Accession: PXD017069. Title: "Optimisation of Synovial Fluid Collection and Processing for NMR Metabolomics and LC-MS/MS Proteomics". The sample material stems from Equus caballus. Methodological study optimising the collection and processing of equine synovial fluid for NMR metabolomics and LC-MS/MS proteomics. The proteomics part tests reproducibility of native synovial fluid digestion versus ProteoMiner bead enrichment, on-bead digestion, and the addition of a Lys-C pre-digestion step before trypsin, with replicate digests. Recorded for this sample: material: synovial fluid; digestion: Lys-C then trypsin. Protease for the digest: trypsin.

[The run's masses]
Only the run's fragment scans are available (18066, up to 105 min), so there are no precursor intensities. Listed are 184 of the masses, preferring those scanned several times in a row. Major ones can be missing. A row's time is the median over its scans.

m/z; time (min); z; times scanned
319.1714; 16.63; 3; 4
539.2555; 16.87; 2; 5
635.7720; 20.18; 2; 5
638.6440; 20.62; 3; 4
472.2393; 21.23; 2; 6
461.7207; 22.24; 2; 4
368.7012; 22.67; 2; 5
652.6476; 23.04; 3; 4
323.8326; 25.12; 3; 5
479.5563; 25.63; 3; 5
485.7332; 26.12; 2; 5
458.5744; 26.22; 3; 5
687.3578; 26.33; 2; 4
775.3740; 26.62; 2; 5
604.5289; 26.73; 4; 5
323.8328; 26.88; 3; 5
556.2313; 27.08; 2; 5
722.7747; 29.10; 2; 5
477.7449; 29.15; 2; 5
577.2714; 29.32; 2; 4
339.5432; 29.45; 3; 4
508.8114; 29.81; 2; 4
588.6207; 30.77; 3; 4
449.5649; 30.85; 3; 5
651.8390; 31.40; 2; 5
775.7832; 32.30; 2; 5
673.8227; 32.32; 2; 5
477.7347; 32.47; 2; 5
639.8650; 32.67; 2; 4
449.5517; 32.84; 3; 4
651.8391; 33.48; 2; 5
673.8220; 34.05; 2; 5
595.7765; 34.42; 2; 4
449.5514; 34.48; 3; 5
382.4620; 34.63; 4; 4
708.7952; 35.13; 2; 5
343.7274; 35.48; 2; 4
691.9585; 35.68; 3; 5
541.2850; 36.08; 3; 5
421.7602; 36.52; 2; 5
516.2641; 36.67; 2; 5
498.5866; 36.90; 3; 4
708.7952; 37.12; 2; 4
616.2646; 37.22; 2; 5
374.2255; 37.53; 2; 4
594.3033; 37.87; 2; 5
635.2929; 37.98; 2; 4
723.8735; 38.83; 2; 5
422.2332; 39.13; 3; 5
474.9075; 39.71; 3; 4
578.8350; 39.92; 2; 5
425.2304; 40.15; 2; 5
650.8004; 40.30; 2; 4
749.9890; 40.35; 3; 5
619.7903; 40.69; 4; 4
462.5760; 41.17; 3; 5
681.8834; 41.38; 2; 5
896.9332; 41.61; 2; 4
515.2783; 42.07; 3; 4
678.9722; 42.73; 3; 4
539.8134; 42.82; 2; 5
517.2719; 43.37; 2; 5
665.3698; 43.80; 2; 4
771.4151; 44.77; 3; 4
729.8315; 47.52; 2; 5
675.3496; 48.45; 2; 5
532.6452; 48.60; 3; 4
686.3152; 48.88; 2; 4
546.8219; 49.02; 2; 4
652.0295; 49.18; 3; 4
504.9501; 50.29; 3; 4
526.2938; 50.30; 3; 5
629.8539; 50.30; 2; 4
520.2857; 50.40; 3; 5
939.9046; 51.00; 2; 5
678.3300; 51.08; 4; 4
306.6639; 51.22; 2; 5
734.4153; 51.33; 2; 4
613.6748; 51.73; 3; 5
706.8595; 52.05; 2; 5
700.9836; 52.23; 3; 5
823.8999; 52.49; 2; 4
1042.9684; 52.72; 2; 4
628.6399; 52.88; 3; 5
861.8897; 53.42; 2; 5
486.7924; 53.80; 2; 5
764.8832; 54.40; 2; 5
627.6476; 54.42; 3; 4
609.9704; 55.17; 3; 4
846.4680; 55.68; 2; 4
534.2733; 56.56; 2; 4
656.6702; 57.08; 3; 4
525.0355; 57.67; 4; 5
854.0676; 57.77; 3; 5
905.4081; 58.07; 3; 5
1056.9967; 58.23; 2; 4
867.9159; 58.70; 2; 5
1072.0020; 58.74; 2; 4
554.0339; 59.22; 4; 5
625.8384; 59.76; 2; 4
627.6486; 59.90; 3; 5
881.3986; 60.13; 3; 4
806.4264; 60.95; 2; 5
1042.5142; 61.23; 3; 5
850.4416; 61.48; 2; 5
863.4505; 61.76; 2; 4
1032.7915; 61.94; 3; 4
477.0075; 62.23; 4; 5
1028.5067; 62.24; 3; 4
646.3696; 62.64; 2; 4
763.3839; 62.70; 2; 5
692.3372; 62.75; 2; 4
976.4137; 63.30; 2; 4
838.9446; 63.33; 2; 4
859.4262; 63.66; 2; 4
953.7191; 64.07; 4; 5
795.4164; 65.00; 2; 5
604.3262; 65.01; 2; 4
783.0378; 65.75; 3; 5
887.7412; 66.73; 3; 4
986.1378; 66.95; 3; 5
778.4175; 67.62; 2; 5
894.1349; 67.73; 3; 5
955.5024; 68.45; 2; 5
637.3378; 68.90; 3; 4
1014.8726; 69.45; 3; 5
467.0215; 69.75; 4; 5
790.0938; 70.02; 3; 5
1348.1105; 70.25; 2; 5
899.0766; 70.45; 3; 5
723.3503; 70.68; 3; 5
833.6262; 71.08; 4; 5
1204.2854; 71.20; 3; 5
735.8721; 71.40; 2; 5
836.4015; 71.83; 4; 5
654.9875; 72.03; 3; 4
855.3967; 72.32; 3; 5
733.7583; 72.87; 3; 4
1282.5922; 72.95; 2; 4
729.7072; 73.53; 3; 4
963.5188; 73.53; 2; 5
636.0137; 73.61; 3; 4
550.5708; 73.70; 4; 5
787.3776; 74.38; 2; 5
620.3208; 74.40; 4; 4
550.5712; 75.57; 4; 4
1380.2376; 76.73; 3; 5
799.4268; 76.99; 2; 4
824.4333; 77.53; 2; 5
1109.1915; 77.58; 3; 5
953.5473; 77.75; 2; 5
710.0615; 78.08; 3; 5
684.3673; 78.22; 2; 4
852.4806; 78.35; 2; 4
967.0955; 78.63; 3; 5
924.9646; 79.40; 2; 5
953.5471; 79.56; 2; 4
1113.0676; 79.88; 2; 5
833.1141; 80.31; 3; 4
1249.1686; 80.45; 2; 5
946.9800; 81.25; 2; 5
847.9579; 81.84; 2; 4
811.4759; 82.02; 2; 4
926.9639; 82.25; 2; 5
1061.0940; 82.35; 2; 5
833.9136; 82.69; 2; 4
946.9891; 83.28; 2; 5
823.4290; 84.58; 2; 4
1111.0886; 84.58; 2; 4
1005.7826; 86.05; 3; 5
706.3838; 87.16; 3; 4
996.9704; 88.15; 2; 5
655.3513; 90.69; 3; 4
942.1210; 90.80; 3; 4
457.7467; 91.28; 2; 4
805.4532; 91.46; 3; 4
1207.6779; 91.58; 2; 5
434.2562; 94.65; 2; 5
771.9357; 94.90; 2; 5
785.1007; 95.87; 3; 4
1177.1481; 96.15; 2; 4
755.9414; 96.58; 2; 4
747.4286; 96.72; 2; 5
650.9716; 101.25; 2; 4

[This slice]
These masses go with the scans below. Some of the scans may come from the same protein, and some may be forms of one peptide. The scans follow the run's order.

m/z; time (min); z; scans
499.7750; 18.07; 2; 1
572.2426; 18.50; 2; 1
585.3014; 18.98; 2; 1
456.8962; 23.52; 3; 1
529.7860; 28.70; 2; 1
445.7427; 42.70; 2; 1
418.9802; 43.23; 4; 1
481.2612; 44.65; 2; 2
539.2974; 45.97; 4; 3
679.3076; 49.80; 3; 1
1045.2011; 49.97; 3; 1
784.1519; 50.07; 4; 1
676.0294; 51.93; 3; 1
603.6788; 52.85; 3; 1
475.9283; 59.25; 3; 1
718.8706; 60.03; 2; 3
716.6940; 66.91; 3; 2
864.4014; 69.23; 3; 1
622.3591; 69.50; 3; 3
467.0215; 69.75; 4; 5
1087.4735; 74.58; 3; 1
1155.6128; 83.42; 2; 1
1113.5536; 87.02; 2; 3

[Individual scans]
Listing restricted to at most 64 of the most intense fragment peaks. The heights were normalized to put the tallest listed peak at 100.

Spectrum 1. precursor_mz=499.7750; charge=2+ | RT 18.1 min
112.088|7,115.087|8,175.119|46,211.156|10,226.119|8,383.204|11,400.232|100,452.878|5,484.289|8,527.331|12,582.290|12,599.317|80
Peak labels: immonium R-17 112.09; y1 175.12; internal-PQ 226.12; y3-17 383.20; y3 400.23; b4 484.29; b5-17 582.29; b5 599.32
Best match: RVVEDPQR
Probability correct: 0.90

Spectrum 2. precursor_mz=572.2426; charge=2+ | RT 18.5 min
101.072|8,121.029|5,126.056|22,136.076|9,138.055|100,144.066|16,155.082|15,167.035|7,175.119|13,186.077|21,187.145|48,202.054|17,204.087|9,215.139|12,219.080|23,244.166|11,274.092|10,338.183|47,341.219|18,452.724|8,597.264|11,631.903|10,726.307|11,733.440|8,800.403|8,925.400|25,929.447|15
Peak labels: immonium Q 101.07; immonium Y 136.08; b2-64 155.08; y1 175.12; b2 219.08; y2 338.18; y5 597.26; y6 726.31; y8 925.40
Best match: AM[+15.9949]AQESGDYR
Probability correct: 0.99

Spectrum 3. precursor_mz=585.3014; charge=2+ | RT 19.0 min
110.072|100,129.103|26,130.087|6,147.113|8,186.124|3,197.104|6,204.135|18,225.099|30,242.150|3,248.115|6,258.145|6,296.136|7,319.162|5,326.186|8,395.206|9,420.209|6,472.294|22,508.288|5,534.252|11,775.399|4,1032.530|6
Peak labels: immonium H 110.07; y1-18 129.10; y1-17 130.09; y1 147.11; y2-18 186.12; a2 197.10; y2 204.14; b2 225.10; internal-LQ 242.15; internal-SAV 258.15; b3 296.14; y3 319.16; b4 395.21; y4 420.21; b5 508.29; y5 534.25; y7 775.40; y10 1032.53
Best match: HSAVLQNTDGK
Probability correct: 0.99

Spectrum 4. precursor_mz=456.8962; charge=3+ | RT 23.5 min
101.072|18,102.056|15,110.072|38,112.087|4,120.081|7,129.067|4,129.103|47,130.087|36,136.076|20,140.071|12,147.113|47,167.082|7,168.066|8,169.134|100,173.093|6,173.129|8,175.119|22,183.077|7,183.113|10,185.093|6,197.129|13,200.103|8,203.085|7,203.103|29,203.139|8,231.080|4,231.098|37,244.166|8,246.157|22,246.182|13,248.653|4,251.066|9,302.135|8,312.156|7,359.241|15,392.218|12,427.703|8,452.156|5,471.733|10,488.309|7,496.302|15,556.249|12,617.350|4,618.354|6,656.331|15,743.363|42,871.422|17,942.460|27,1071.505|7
Peak labels: immonium Q 101.07; immonium E 102.06; immonium H 110.07; immonium R-17 112.09; a2 169.13; y1 175.12; b2 197.13; internal-AQ 200.10; internal-TE-28 203.10; internal-TE 231.10; y2 246.16; y4^2+ 248.65; internal-TEA 302.14; y3 359.24; y7-17^2+ 427.70; y8^2+ 471.73; y4 496.30; y5 656.33; y6 743.36; y7 871.42; y8 942.46; y9 1071.51
Best match: PVTEAQSC[+57.0215]HLAR
Probability correct: 0.99

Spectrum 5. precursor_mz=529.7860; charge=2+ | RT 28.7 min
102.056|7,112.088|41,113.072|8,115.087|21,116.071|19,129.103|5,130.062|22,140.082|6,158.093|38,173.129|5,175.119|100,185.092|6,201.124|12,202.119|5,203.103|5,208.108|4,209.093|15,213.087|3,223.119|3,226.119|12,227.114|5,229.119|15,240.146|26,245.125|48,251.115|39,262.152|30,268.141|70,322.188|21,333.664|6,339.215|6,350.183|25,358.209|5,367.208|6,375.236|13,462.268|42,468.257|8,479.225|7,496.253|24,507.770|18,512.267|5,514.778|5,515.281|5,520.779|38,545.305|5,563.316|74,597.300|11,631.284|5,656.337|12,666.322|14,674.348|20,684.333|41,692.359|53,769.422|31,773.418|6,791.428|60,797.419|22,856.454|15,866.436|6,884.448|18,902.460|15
Peak labels: immonium E 102.06; immonium R-17 112.09; y1-17 158.09; internal-SI-28 173.13; y1 175.12; internal-SI 201.12; internal-VE 229.12; a2 240.15; y2-17 245.13; b2-17 251.12; y2 262.15; b2 268.14; b6-18^2+ 333.66; a3 339.22; b3-17 350.18; y3-17 358.21; b3 367.21; y3 375.24; y4 462.27; a4 468.26; b4-17 479.23; b4 496.25; precursor-18^2+ 520.78; y5-18 545.31; y5 563.32; b5 597.30; a6 656.34; b6-18 666.32; y6-18 674.35; b6 684.33; y6 692.36; a7 769.42; y7-18 773.42; y7 791.43; b7 797.42; a8 856.45; b8-18 866.44; b8 884.45
Best match: [-17.0265]-QRVETSISR
Probability correct: 0.99

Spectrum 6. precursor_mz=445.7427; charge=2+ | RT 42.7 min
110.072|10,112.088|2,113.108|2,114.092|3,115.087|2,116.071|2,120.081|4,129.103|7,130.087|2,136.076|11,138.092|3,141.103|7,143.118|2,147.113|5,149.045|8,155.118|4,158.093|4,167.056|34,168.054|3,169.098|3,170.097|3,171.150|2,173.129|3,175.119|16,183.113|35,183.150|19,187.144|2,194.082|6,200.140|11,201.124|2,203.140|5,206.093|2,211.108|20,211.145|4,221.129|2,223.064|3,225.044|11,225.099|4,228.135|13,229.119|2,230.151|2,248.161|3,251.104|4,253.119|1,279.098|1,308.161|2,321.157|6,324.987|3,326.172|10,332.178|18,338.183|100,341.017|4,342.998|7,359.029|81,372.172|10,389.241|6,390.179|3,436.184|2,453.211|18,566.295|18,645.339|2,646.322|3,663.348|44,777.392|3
Peak labels: immonium R-17 112.09; immonium Y 136.08; y1-17 158.09; y1 175.12; internal-PL-28 183.15; a2 200.14; internal-LD-28 201.12; b2-17 211.11; internal-PL 211.15; b2 228.14; internal-LD 229.12; internal-DY-28 251.10; internal-DY 279.10; b3-17 308.16; y2-17 321.16; internal-PLD 326.17; y5^2+ 332.18; y2 338.18; y3-17 436.18; y3 453.21; y4 566.30; y5-18 645.34; y5-17 646.32; y5 663.35; y6 777.39
Best match: LNPLDYR
Probability correct: 0.99

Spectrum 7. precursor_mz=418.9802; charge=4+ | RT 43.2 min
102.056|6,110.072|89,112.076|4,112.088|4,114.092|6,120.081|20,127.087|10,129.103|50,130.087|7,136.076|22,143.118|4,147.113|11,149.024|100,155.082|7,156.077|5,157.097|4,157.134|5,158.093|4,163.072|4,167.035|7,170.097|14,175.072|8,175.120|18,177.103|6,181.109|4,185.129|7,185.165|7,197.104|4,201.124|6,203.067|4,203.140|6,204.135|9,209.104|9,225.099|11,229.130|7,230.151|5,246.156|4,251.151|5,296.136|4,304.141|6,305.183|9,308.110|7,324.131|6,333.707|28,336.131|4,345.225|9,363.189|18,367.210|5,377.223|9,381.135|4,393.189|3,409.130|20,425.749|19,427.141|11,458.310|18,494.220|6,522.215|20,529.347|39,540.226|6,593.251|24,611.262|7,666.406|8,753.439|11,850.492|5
Peak labels: a1 102.06; immonium H 110.07; immonium R-17 112.09; internal-LA-28 157.13; y1-17 158.09; y1 175.12; internal-HA-28 181.11; internal-LA 185.13; internal-SH-28 197.10; internal-HA 209.10; internal-SH 225.10; y2-17 229.13; y2 246.16; internal-HL 251.15; internal-SHA 296.14; y6^2+ 333.71; y3 345.23; y7^2+ 377.22; internal-PSHA 393.19; b3-18 409.13; y8^2+ 425.75; b3 427.14; y4 458.31; b4-18 522.22; y5 529.35; b4 540.23; b5-18 593.25; b5 611.26; y6 666.41; y7 753.44; y8 850.49
Best match: EC[+57.0215]HLALVPSHAIVAR
Probability correct: 0.99

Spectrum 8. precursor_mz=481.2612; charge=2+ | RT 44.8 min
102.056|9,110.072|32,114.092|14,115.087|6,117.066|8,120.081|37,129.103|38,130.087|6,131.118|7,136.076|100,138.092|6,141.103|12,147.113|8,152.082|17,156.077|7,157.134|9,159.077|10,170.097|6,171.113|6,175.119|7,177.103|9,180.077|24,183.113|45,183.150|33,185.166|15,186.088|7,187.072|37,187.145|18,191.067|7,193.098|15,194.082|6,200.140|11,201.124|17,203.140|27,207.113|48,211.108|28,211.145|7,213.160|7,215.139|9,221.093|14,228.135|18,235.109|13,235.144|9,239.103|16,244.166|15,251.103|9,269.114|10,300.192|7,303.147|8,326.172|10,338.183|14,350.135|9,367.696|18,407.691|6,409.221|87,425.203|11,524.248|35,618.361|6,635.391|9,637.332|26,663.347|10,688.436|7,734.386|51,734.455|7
Against scan 6, this peptide measures about 71.04 Da heavier. Shared peaks include scan 6's b2. Moved by the same mass, divided by the ion's charge: that scan's y2 to 409.22 (y3 here), y3 to 524.25 (y4 here), y4 to 637.33 (y5 here), y5 to 734.39 (y6 here), y5^2+ to 367.70 (y6^2+ here).
Peak labels: immonium Y 136.08; a2 200.14; b2-17 211.11; b2 228.14; internal-PLD 326.17; y6^2+ 367.70; y3 409.22; y4 524.25; y5 637.33; y6 734.39
Best match: LNPLDYRA
Probability correct: 0.95

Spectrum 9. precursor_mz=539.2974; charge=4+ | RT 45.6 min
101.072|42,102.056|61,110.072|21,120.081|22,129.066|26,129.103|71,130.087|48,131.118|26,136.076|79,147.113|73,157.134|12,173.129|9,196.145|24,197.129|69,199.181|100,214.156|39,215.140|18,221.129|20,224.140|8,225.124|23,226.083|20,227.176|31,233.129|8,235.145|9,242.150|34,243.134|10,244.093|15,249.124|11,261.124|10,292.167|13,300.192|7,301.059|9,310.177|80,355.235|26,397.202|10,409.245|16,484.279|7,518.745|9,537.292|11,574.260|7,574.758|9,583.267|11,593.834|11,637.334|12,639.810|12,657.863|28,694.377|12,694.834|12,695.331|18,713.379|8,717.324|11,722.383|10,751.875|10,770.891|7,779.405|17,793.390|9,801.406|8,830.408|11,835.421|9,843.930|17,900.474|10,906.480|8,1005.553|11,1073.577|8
Peak labels: immonium Q 101.07; immonium E 102.06; immonium H 110.07; internal-GA 129.07; y1-18 129.10; y1-17 130.09; immonium Y 136.08; y1 147.11; a2 199.18; internal-LQ-28 214.16; internal-IE-28 215.14; internal-IE-18 225.12; internal-EN-18 226.08; b2 227.18; internal-LQ 242.15; internal-IE 243.13; internal-EN 244.09; y2-18 292.17; y2 310.18; b3 355.24; y3 409.25; internal-LQIE 484.28; y8^2+ 537.29; y9^2+ 593.83; y11^2+ 657.86; b6-17 694.38; y12-18^2+ 713.38; y12^2+ 722.38; y13-17^2+ 770.89; y13^2+ 779.41; y14-17^2+ 835.42; y14^2+ 843.93; y15^2+ 900.47; y8 1073.58
Best match: ILQIENEGAIHREEIVYK
Probability correct: 0.99

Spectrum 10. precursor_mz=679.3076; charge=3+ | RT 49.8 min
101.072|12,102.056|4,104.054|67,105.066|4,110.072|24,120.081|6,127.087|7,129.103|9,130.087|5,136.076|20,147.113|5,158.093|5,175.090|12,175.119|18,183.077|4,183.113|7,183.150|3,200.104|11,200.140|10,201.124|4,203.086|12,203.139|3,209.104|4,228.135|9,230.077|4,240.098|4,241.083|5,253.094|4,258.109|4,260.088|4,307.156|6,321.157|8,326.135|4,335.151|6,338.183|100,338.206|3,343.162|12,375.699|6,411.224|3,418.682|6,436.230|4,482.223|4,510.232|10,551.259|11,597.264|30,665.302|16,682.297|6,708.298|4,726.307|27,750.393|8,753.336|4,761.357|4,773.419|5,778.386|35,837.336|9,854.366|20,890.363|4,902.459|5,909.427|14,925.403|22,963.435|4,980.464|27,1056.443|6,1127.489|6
Against scan 2, the neutral mass is about 892.43 Da heavier. The peaks in common include scan 2's y1, y2, y5, y6 and y8.
Peak labels: immonium Q 101.07; immonium E 102.06; immonium M 104.05; immonium H 110.07; immonium Y 136.08; y1-17 158.09; internal-MA-28 175.09; y1 175.12; internal-AQ 200.10; a2 200.14; internal-MA 203.09; internal-AH 209.10; b2 228.14; internal-DN 230.08; internal-QE-18 240.10; internal-HD 253.09; internal-QE 258.11; internal-SGD 260.09; y2-17 321.16; y2 338.18; internal-DNL 343.16; y7-18^2+ 418.68; b4 436.23; b9-17^2+ 482.22; y4 510.23; b5 551.26; y5 597.26; b6 665.30; y6-18 708.30; y6 726.31; a7 750.39; b7-17 761.36; b7 778.39; y7-17 837.34; y7 854.37; b8 909.43; y8 925.40; b9-17 963.44; b9 980.46; y9 1056.44; y10 1127.49
Best match: NIAHDNLMAMAQESGDYR
Probability correct: 0.99

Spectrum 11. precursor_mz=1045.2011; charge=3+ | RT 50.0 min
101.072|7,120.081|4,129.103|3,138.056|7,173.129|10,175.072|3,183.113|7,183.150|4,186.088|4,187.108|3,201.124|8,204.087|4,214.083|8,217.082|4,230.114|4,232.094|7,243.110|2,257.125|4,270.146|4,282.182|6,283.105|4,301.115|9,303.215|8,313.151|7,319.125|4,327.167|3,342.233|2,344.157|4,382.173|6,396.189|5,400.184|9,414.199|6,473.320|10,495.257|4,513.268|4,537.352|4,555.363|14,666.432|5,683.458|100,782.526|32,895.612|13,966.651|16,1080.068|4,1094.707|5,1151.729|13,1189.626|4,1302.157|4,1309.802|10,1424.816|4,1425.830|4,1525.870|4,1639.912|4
Peak labels: immonium Q 101.07; immonium F 120.08; y1-18 129.10; a2 173.13; internal-SS 175.07; b2-18 183.11; internal-GQ 186.09; internal-SV 187.11; b2 201.12; internal-SSG-18 214.08; internal-SE 217.08; internal-TQ 230.11; internal-SSG 232.09; internal-QN 243.11; internal-GQA 257.13; b3-18 270.15; internal-PIA 282.18; y2 303.22; internal-SSGS 319.13; b4-18 327.17; y6^2+ 342.23; internal-TQN 344.16; b5-18 414.20; y4 473.32; b6-18 513.27; internal-PIAVR 537.35; y6-17 666.43; y6 683.46; y7 782.53; y8 895.61; y9 966.65; y10 1094.71; y11 1151.73; y24^2+ 1302.16; y13 1309.80; y14 1424.82; y14 isotope 1425.83; y15 1525.87; y16 1639.91
Best match: LSSGSVSETQNFEQNTDGTGQAIVPIAVRK
Probability correct: 0.90

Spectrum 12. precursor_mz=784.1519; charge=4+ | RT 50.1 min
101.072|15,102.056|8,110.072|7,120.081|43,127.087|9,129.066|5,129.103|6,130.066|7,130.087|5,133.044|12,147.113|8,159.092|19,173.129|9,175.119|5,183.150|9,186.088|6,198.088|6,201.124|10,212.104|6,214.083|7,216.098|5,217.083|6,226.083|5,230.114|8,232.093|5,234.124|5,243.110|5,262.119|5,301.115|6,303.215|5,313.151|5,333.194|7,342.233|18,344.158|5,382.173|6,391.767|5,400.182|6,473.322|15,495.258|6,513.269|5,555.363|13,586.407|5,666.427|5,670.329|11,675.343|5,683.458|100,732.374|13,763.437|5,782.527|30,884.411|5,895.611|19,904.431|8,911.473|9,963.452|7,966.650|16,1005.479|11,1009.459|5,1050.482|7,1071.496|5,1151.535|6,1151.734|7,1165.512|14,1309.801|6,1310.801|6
The same neutral mass as scan 11, in a different charge state and at about the same time. Shared peaks include scan 11's y4, y6, y6^2+, y7, y8, y9, y11 and y13.
Peak labels: immonium Q 101.07; immonium E 102.06; immonium F 120.08; y1-18 129.10; y1-17 130.09; y1 147.11; a2 173.13; internal-GQ 186.09; internal-NT-18 198.09; b2 201.12; internal-TQ-18 212.10; internal-SSG-18 214.08; internal-NT 216.10; internal-SE 217.08; internal-TQ 230.11; internal-SSG 232.09; internal-NF-28 234.12; internal-QN 243.11; internal-NF 262.12; y2 303.22; y6^2+ 342.23; internal-TQN 344.16; y7^2+ 391.77; y4 473.32; b6-18 513.27; y5 586.41; y6-17 666.43; y6 683.46; y15^2+ 763.44; y7 782.53; y8 895.61; y9 966.65; y11 1151.73; y13 1309.80; y13 isotope 1310.80
Best match: LSSGSVSETQNFEQNTDGTGQAIVPIAVRK
Probability correct: 0.90

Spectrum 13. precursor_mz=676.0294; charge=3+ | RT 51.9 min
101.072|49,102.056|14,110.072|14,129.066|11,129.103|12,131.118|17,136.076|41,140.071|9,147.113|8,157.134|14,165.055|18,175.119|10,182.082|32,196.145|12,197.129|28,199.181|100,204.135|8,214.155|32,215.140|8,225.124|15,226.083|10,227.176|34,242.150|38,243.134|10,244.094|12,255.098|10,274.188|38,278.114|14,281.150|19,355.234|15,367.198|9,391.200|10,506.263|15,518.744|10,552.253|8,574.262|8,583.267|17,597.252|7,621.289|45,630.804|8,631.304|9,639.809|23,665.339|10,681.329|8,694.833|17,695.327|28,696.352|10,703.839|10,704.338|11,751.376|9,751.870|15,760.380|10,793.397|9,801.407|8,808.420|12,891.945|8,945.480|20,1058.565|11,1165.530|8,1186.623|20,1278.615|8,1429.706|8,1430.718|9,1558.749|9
Against scan 9, this peptide measures about 128.09 Da lighter. The peaks in common include scan 9's b2 and b3. Shifted by that mass: scan 9's y2 to 182.08 (y1 here), y3 to 281.15 (y2 here), y8 to 945.48 (y7 here).
Peak labels: immonium Q 101.07; immonium E 102.06; immonium H 110.07; immonium Y 136.08; y1 182.08; a2 199.18; b2 227.18; internal-GAI 242.15; y2 281.15; b3 355.23; internal-HREE 552.25; y6 808.42; y15-17^2+ 891.95; y7 945.48; y8 1058.57; y10 1186.62; y12 1429.71; y12 isotope 1430.72; y13 1558.75
Best match: ILQIENEGAIHREEIVY
Probability correct: 0.99

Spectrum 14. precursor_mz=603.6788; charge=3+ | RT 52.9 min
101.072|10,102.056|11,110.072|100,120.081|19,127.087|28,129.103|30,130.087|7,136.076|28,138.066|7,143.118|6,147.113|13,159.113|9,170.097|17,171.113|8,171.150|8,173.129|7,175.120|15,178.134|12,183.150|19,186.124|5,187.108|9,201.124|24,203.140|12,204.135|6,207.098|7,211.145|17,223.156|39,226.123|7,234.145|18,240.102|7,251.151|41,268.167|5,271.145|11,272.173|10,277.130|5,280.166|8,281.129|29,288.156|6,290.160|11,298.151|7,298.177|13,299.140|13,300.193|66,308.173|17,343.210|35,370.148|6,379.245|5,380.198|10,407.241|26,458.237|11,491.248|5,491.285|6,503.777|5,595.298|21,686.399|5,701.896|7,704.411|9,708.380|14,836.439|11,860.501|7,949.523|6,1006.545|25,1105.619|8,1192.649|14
Peak labels: immonium Q 101.07; immonium H 110.07; internal-LG-28 143.12; internal-SV-28 159.11; internal-LG 171.11; internal-LS-28 173.13; y1 175.12; internal-PL-28 183.15; internal-SV 187.11; internal-LS 201.12; internal-PL 211.15; a2 223.16; b2 251.15; y2 272.17; internal-PLS-18 280.17; b3-18 290.16; y5^2+ 298.15; internal-PLS 298.18; internal-LSV 300.19; b3 308.17; y3 343.21; a4 379.25; b4 407.24; y4 458.24; y9^2+ 503.78; y5 595.30; b7-18 686.40; y13^2+ 701.90; b7 704.41; y6 708.38; y7 836.44; b9 860.50; y8 949.52; y9 1006.55; y10 1105.62; y11 1192.65
Best match: HLGVPLSVGLQLHDAPR
Probability correct: 0.99

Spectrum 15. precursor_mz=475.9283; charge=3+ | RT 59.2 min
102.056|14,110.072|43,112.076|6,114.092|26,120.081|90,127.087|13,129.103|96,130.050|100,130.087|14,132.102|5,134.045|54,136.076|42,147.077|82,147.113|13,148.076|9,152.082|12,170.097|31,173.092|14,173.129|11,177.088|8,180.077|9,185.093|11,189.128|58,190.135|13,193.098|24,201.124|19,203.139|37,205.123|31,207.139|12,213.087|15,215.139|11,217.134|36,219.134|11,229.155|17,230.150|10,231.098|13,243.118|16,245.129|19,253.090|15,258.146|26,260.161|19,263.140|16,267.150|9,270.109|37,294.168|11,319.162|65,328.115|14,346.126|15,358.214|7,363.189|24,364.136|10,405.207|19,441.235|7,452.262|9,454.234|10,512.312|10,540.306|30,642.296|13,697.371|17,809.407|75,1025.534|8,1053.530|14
Peak labels: immonium H 110.07; immonium F 120.08; y1-17 130.05; y1 147.08; y2 260.16; internal-PGD 270.11; b2 294.17; internal-PFL 358.21; b7^2+ 405.21; b3 441.24; a4 512.31; b4 540.31; b7 809.41; a9 1025.53; b9 1053.53
Best match: RHFVPGDPFLLQ
Probability correct: 0.99

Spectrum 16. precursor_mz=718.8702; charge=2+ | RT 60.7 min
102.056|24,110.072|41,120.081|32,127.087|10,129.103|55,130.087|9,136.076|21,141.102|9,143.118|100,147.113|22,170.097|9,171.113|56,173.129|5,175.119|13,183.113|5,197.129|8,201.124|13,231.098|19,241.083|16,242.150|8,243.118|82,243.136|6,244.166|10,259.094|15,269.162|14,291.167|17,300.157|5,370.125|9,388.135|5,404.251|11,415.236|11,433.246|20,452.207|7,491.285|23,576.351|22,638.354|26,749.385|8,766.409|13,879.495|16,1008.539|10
Peak labels: immonium E 102.06; immonium F 120.08; y1-18 129.10; y1-17 130.09; a2 143.12; y1 147.11; b2 171.11; internal-SL-28 173.13; internal-SL-18 183.11; internal-SL 201.12; internal-EE-28 231.10; internal-EE-18 241.08; internal-LQ 242.15; internal-IE 243.14; internal-EE 259.09; y3 291.17; b3 300.16; internal-EEE-18 370.13; internal-EEE 388.14; y4 404.25; y5 491.29; y6 638.35; y7-17 749.39; y7 766.41; y8 879.50; y9 1008.54
Best match: GIEEELQFSLGSK
Probability correct: 0.99

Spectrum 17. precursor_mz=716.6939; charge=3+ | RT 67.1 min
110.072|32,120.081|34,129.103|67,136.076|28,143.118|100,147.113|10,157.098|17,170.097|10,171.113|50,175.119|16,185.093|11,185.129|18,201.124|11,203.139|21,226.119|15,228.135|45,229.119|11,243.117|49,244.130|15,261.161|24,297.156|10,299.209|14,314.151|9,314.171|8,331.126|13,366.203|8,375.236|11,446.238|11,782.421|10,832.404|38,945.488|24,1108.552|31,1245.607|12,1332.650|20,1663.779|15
Peak labels: immonium H 110.07; immonium F 120.08; internal-VG-28 129.10; immonium Y 136.08; a2 143.12; internal-VG 157.10; b2 171.11; y1 175.12; internal-PS 185.09; internal-LS 201.12; internal-GVS-18 226.12; b3 228.14; internal-GVS 244.13; y3 375.24; y6 782.42; y13^2+ 832.40; y7 945.49; y8 1108.55; y9 1245.61; y10 1332.65; y13 1663.78
Best match: AVGVSAPSFSHYYYMILSR
Probability correct: 0.99

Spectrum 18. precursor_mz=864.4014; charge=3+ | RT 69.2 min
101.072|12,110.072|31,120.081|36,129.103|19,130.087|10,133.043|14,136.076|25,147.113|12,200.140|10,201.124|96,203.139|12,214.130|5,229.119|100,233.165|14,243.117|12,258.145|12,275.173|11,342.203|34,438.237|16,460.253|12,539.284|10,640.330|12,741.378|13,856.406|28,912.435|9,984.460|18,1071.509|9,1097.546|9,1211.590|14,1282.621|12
Peak labels: immonium Q 101.07; immonium F 120.08; y1-18 129.10; y1-17 130.09; immonium C(cam) 133.04; immonium Y 136.08; y1 147.11; a2 201.12; b2 229.12; y2-17 258.15; y2 275.17; b3 342.20; y3 438.24; y4 539.28; y5 640.33; y6 741.38; y7 856.41; y8 984.46; y9 1097.55; y10 1211.59; y11 1282.62
Best match: DLLFSDDTEC[+57.0215]LANLQDTTTYQK
Probability correct: 0.99

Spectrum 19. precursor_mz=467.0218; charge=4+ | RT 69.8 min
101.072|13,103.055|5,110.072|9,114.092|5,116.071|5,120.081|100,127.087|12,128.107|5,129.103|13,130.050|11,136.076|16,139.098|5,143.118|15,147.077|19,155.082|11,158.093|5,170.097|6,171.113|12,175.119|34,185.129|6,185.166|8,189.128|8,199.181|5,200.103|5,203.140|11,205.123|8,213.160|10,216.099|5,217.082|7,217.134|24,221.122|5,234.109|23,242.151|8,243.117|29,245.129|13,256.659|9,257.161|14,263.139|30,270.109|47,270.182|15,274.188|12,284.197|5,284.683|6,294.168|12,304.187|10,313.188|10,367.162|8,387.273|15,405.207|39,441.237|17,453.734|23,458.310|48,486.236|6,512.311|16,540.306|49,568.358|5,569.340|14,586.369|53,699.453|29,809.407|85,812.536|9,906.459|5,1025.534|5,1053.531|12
Relative to scan 15, this peptide measures about 439.30 Da heavier. Shared peaks include that scan's b2, b3, b4, b7, b7^2+ and b9. Shifted by that mass: that scan's y1 to 586.37 (y5 here), y2 to 699.45 (y6 here).
Peak labels: immonium Q 101.07; immonium H 110.07; immonium F 120.08; internal-PG-28 127.09; internal-PG 155.08; y1-17 158.09; y1 175.12; internal-AL 185.13; internal-LV-28 185.17; internal-QA 200.10; internal-LV 213.16; internal-PF-28 217.13; b3^2+ 221.12; internal-LQ 242.15; internal-PF 245.13; y2-17 257.16; internal-PGD 270.11; y2 274.19; internal-ALV 284.20; b2 294.17; internal-LQA 313.19; internal-PGDP 367.16; y3 387.27; b7^2+ 405.21; b3 441.24; b8^2+ 453.73; y4 458.31; a4 512.31; b4 540.31; y5-17 569.34; y5 586.37; y6 699.45; b7 809.41; y7 812.54; b8 906.46; a9 1025.53; b9 1053.53
Best match: RHFVPGDPFLLQALVR
Probability correct: 0.99

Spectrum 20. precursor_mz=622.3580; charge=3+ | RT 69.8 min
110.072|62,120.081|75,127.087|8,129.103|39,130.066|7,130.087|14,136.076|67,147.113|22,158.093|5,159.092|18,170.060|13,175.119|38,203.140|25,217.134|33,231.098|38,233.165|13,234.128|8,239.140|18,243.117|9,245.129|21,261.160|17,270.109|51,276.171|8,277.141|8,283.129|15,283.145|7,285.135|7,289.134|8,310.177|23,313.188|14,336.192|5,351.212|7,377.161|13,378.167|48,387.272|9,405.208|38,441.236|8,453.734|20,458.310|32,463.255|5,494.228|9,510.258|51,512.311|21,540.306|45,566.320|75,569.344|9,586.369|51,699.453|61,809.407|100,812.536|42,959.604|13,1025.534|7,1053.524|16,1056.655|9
Same neutral mass as scan 19, at another charge and at about the same time. Recurring here: scan 19's b8^2+, b9, y1, y3, y4, y5, y6 and y7.
Peak labels: immonium H 110.07; immonium F 120.08; y1-17 158.09; y1 175.12; internal-PF-28 217.13; internal-FL-28 233.17; internal-PF 245.13; internal-FL 261.16; internal-PGD 270.11; b2-17 277.14; internal-HF 285.14; b5-18^2+ 310.18; internal-LQA 313.19; y3 387.27; b7^2+ 405.21; b3 441.24; b8^2+ 453.73; y4 458.31; a4 512.31; b4 540.31; y5-17 569.34; y5 586.37; y6 699.45; b7 809.41; y7 812.54; y8 959.60; a9 1025.53; b9 1053.52; y9 1056.66
Best match: RHFVPGDPFLLQALVR
Probability correct: 0.99

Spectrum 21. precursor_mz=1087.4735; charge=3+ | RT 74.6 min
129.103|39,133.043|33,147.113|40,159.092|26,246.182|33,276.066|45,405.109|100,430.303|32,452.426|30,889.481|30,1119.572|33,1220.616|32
Peak labels: y1-18 129.10; a1 133.04; y1 147.11; immonium W 159.09; y2 246.18; b2 276.07; b3 405.11; y4 430.30; y8 889.48; y10 1119.57; y11 1220.62
Best match: C[+57.0215]DEWSAVSGDALEC[+57.0215]TTEETTEDC[+57.0215]IAAIVK
Probability correct: 0.90

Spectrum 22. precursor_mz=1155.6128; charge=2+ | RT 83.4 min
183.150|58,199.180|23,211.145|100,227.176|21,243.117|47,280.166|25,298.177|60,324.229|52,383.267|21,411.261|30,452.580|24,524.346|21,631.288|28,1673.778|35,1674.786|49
Peak labels: a2 199.18; b2 227.18; internal-LSP-18 280.17; internal-LSP 298.18; internal-PLL 324.23; a4 383.27; b4 411.26; b5 524.35; y6 631.29; y15 1673.78; y15 isotope 1674.79
Best match: LLSPLLPDSLTTWEIHGMSLS
Probability correct: 0.90

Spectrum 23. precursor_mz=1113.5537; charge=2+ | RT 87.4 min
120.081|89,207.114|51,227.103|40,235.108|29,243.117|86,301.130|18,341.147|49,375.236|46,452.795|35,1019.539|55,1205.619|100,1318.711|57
Peak labels: immonium F 120.08; a2 207.11; internal-PE 227.10; b2 235.11; internal-NW 301.13; internal-PEN 341.15; y3 375.24; y9 1019.54; y10 1205.62; y11 1318.71
Best match: SFFPENWLWTVETVDLSR
Probability correct: 0.90

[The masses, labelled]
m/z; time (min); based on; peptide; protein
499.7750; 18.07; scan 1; RVVEDPQR; Transferrin (F6PKE1)
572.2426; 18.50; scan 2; AM[+15.9949]AQESGDYR; C4a anaphylatoxin (A0A9L0R7H5)
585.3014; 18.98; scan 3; HSAVLQNTDGK; Transferrin (F6PKE1)
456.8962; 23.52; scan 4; PVTEAQSC[+57.0215]HLAR; Transferrin (F6PKE1)
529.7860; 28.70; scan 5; [-17.0265]-QRVETSISR; C4a anaphylatoxin (A0A9L0R7H5)
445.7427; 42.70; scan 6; LNPLDYR; C4a anaphylatoxin (A0A9L0R7H5)
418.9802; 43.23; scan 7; EC[+57.0215]HLALVPSHAIVAR; Transferrin (F6PKE1)
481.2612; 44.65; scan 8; LNPLDYRA; C4a anaphylatoxin (A0A9L0R7H5)
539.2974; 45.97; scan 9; ILQIENEGAIHREEIVYK; C4a anaphylatoxin (A0A9L0R7H5)
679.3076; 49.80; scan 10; NIAHDNLMAMAQESGDYR; C4a anaphylatoxin (A0A9L0R7H5)
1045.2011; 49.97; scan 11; LSSGSVSETQNFEQNTDGTGQAIVPIAVRK; C4a anaphylatoxin (A0A9L0R7H5)
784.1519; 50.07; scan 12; LSSGSVSETQNFEQNTDGTGQAIVPIAVRK; C4a anaphylatoxin (A0A9L0R7H5)
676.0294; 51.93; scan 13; ILQIENEGAIHREEIVY; C4a anaphylatoxin (A0A9L0R7H5)
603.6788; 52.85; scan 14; HLGVPLSVGLQLHDAPR; C4a anaphylatoxin (A0A9L0R7H5)
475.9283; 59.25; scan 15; RHFVPGDPFLLQ; C4a anaphylatoxin (A0A9L0R7H5)
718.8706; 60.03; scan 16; GIEEELQFSLGSK; C4a anaphylatoxin (A0A9L0R7H5)
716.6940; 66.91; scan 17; AVGVSAPSFSHYYYMILSR; C4a anaphylatoxin (A0A9L0R7H5)
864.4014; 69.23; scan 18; DLLFSDDTEC[+57.0215]LANLQDTTTYQK; Transferrin (F6PKE1)
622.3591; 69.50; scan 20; RHFVPGDPFLLQALVR; C4a anaphylatoxin (A0A9L0R7H5)
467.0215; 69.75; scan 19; RHFVPGDPFLLQALVR; C4a anaphylatoxin (A0A9L0R7H5)
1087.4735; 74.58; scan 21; C[+57.0215]DEWSAVSGDALEC[+57.0215]TTEETTEDC[+57.0215]IAAIVK; Transferrin (F6PKE1)
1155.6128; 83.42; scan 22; LLSPLLPDSLTTWEIHGMSLS; C4a anaphylatoxin (A0A9L0R7H5)
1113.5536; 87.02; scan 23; SFFPENWLWTVETVDLSR; C4a anaphylatoxin (A0A9L0R7H5)

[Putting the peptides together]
- Scans 1, 3, 4, 7, 18 and 21: 6 peptides of Transferrin (TF, F6PKE1). These scans cover residues 215-229, 303-310, 324-352, 513-523, 548-559 and 605-626 of its 656 residues.
- Scans 2, 5, 6, 8, 9, 10, 11, 12, 13, 14, 15, 16, 17, 19, 20, 22 and 23: 15 peptides of C4a anaphylatoxin (LOC100059239, A0A9L0R7H5). These scans cover residues 32-48, 376-391, 409-438, 494-512, 776-814, 930-955, 1166-1174, 1211-1228 and 1353-1365 of its 1744 residues.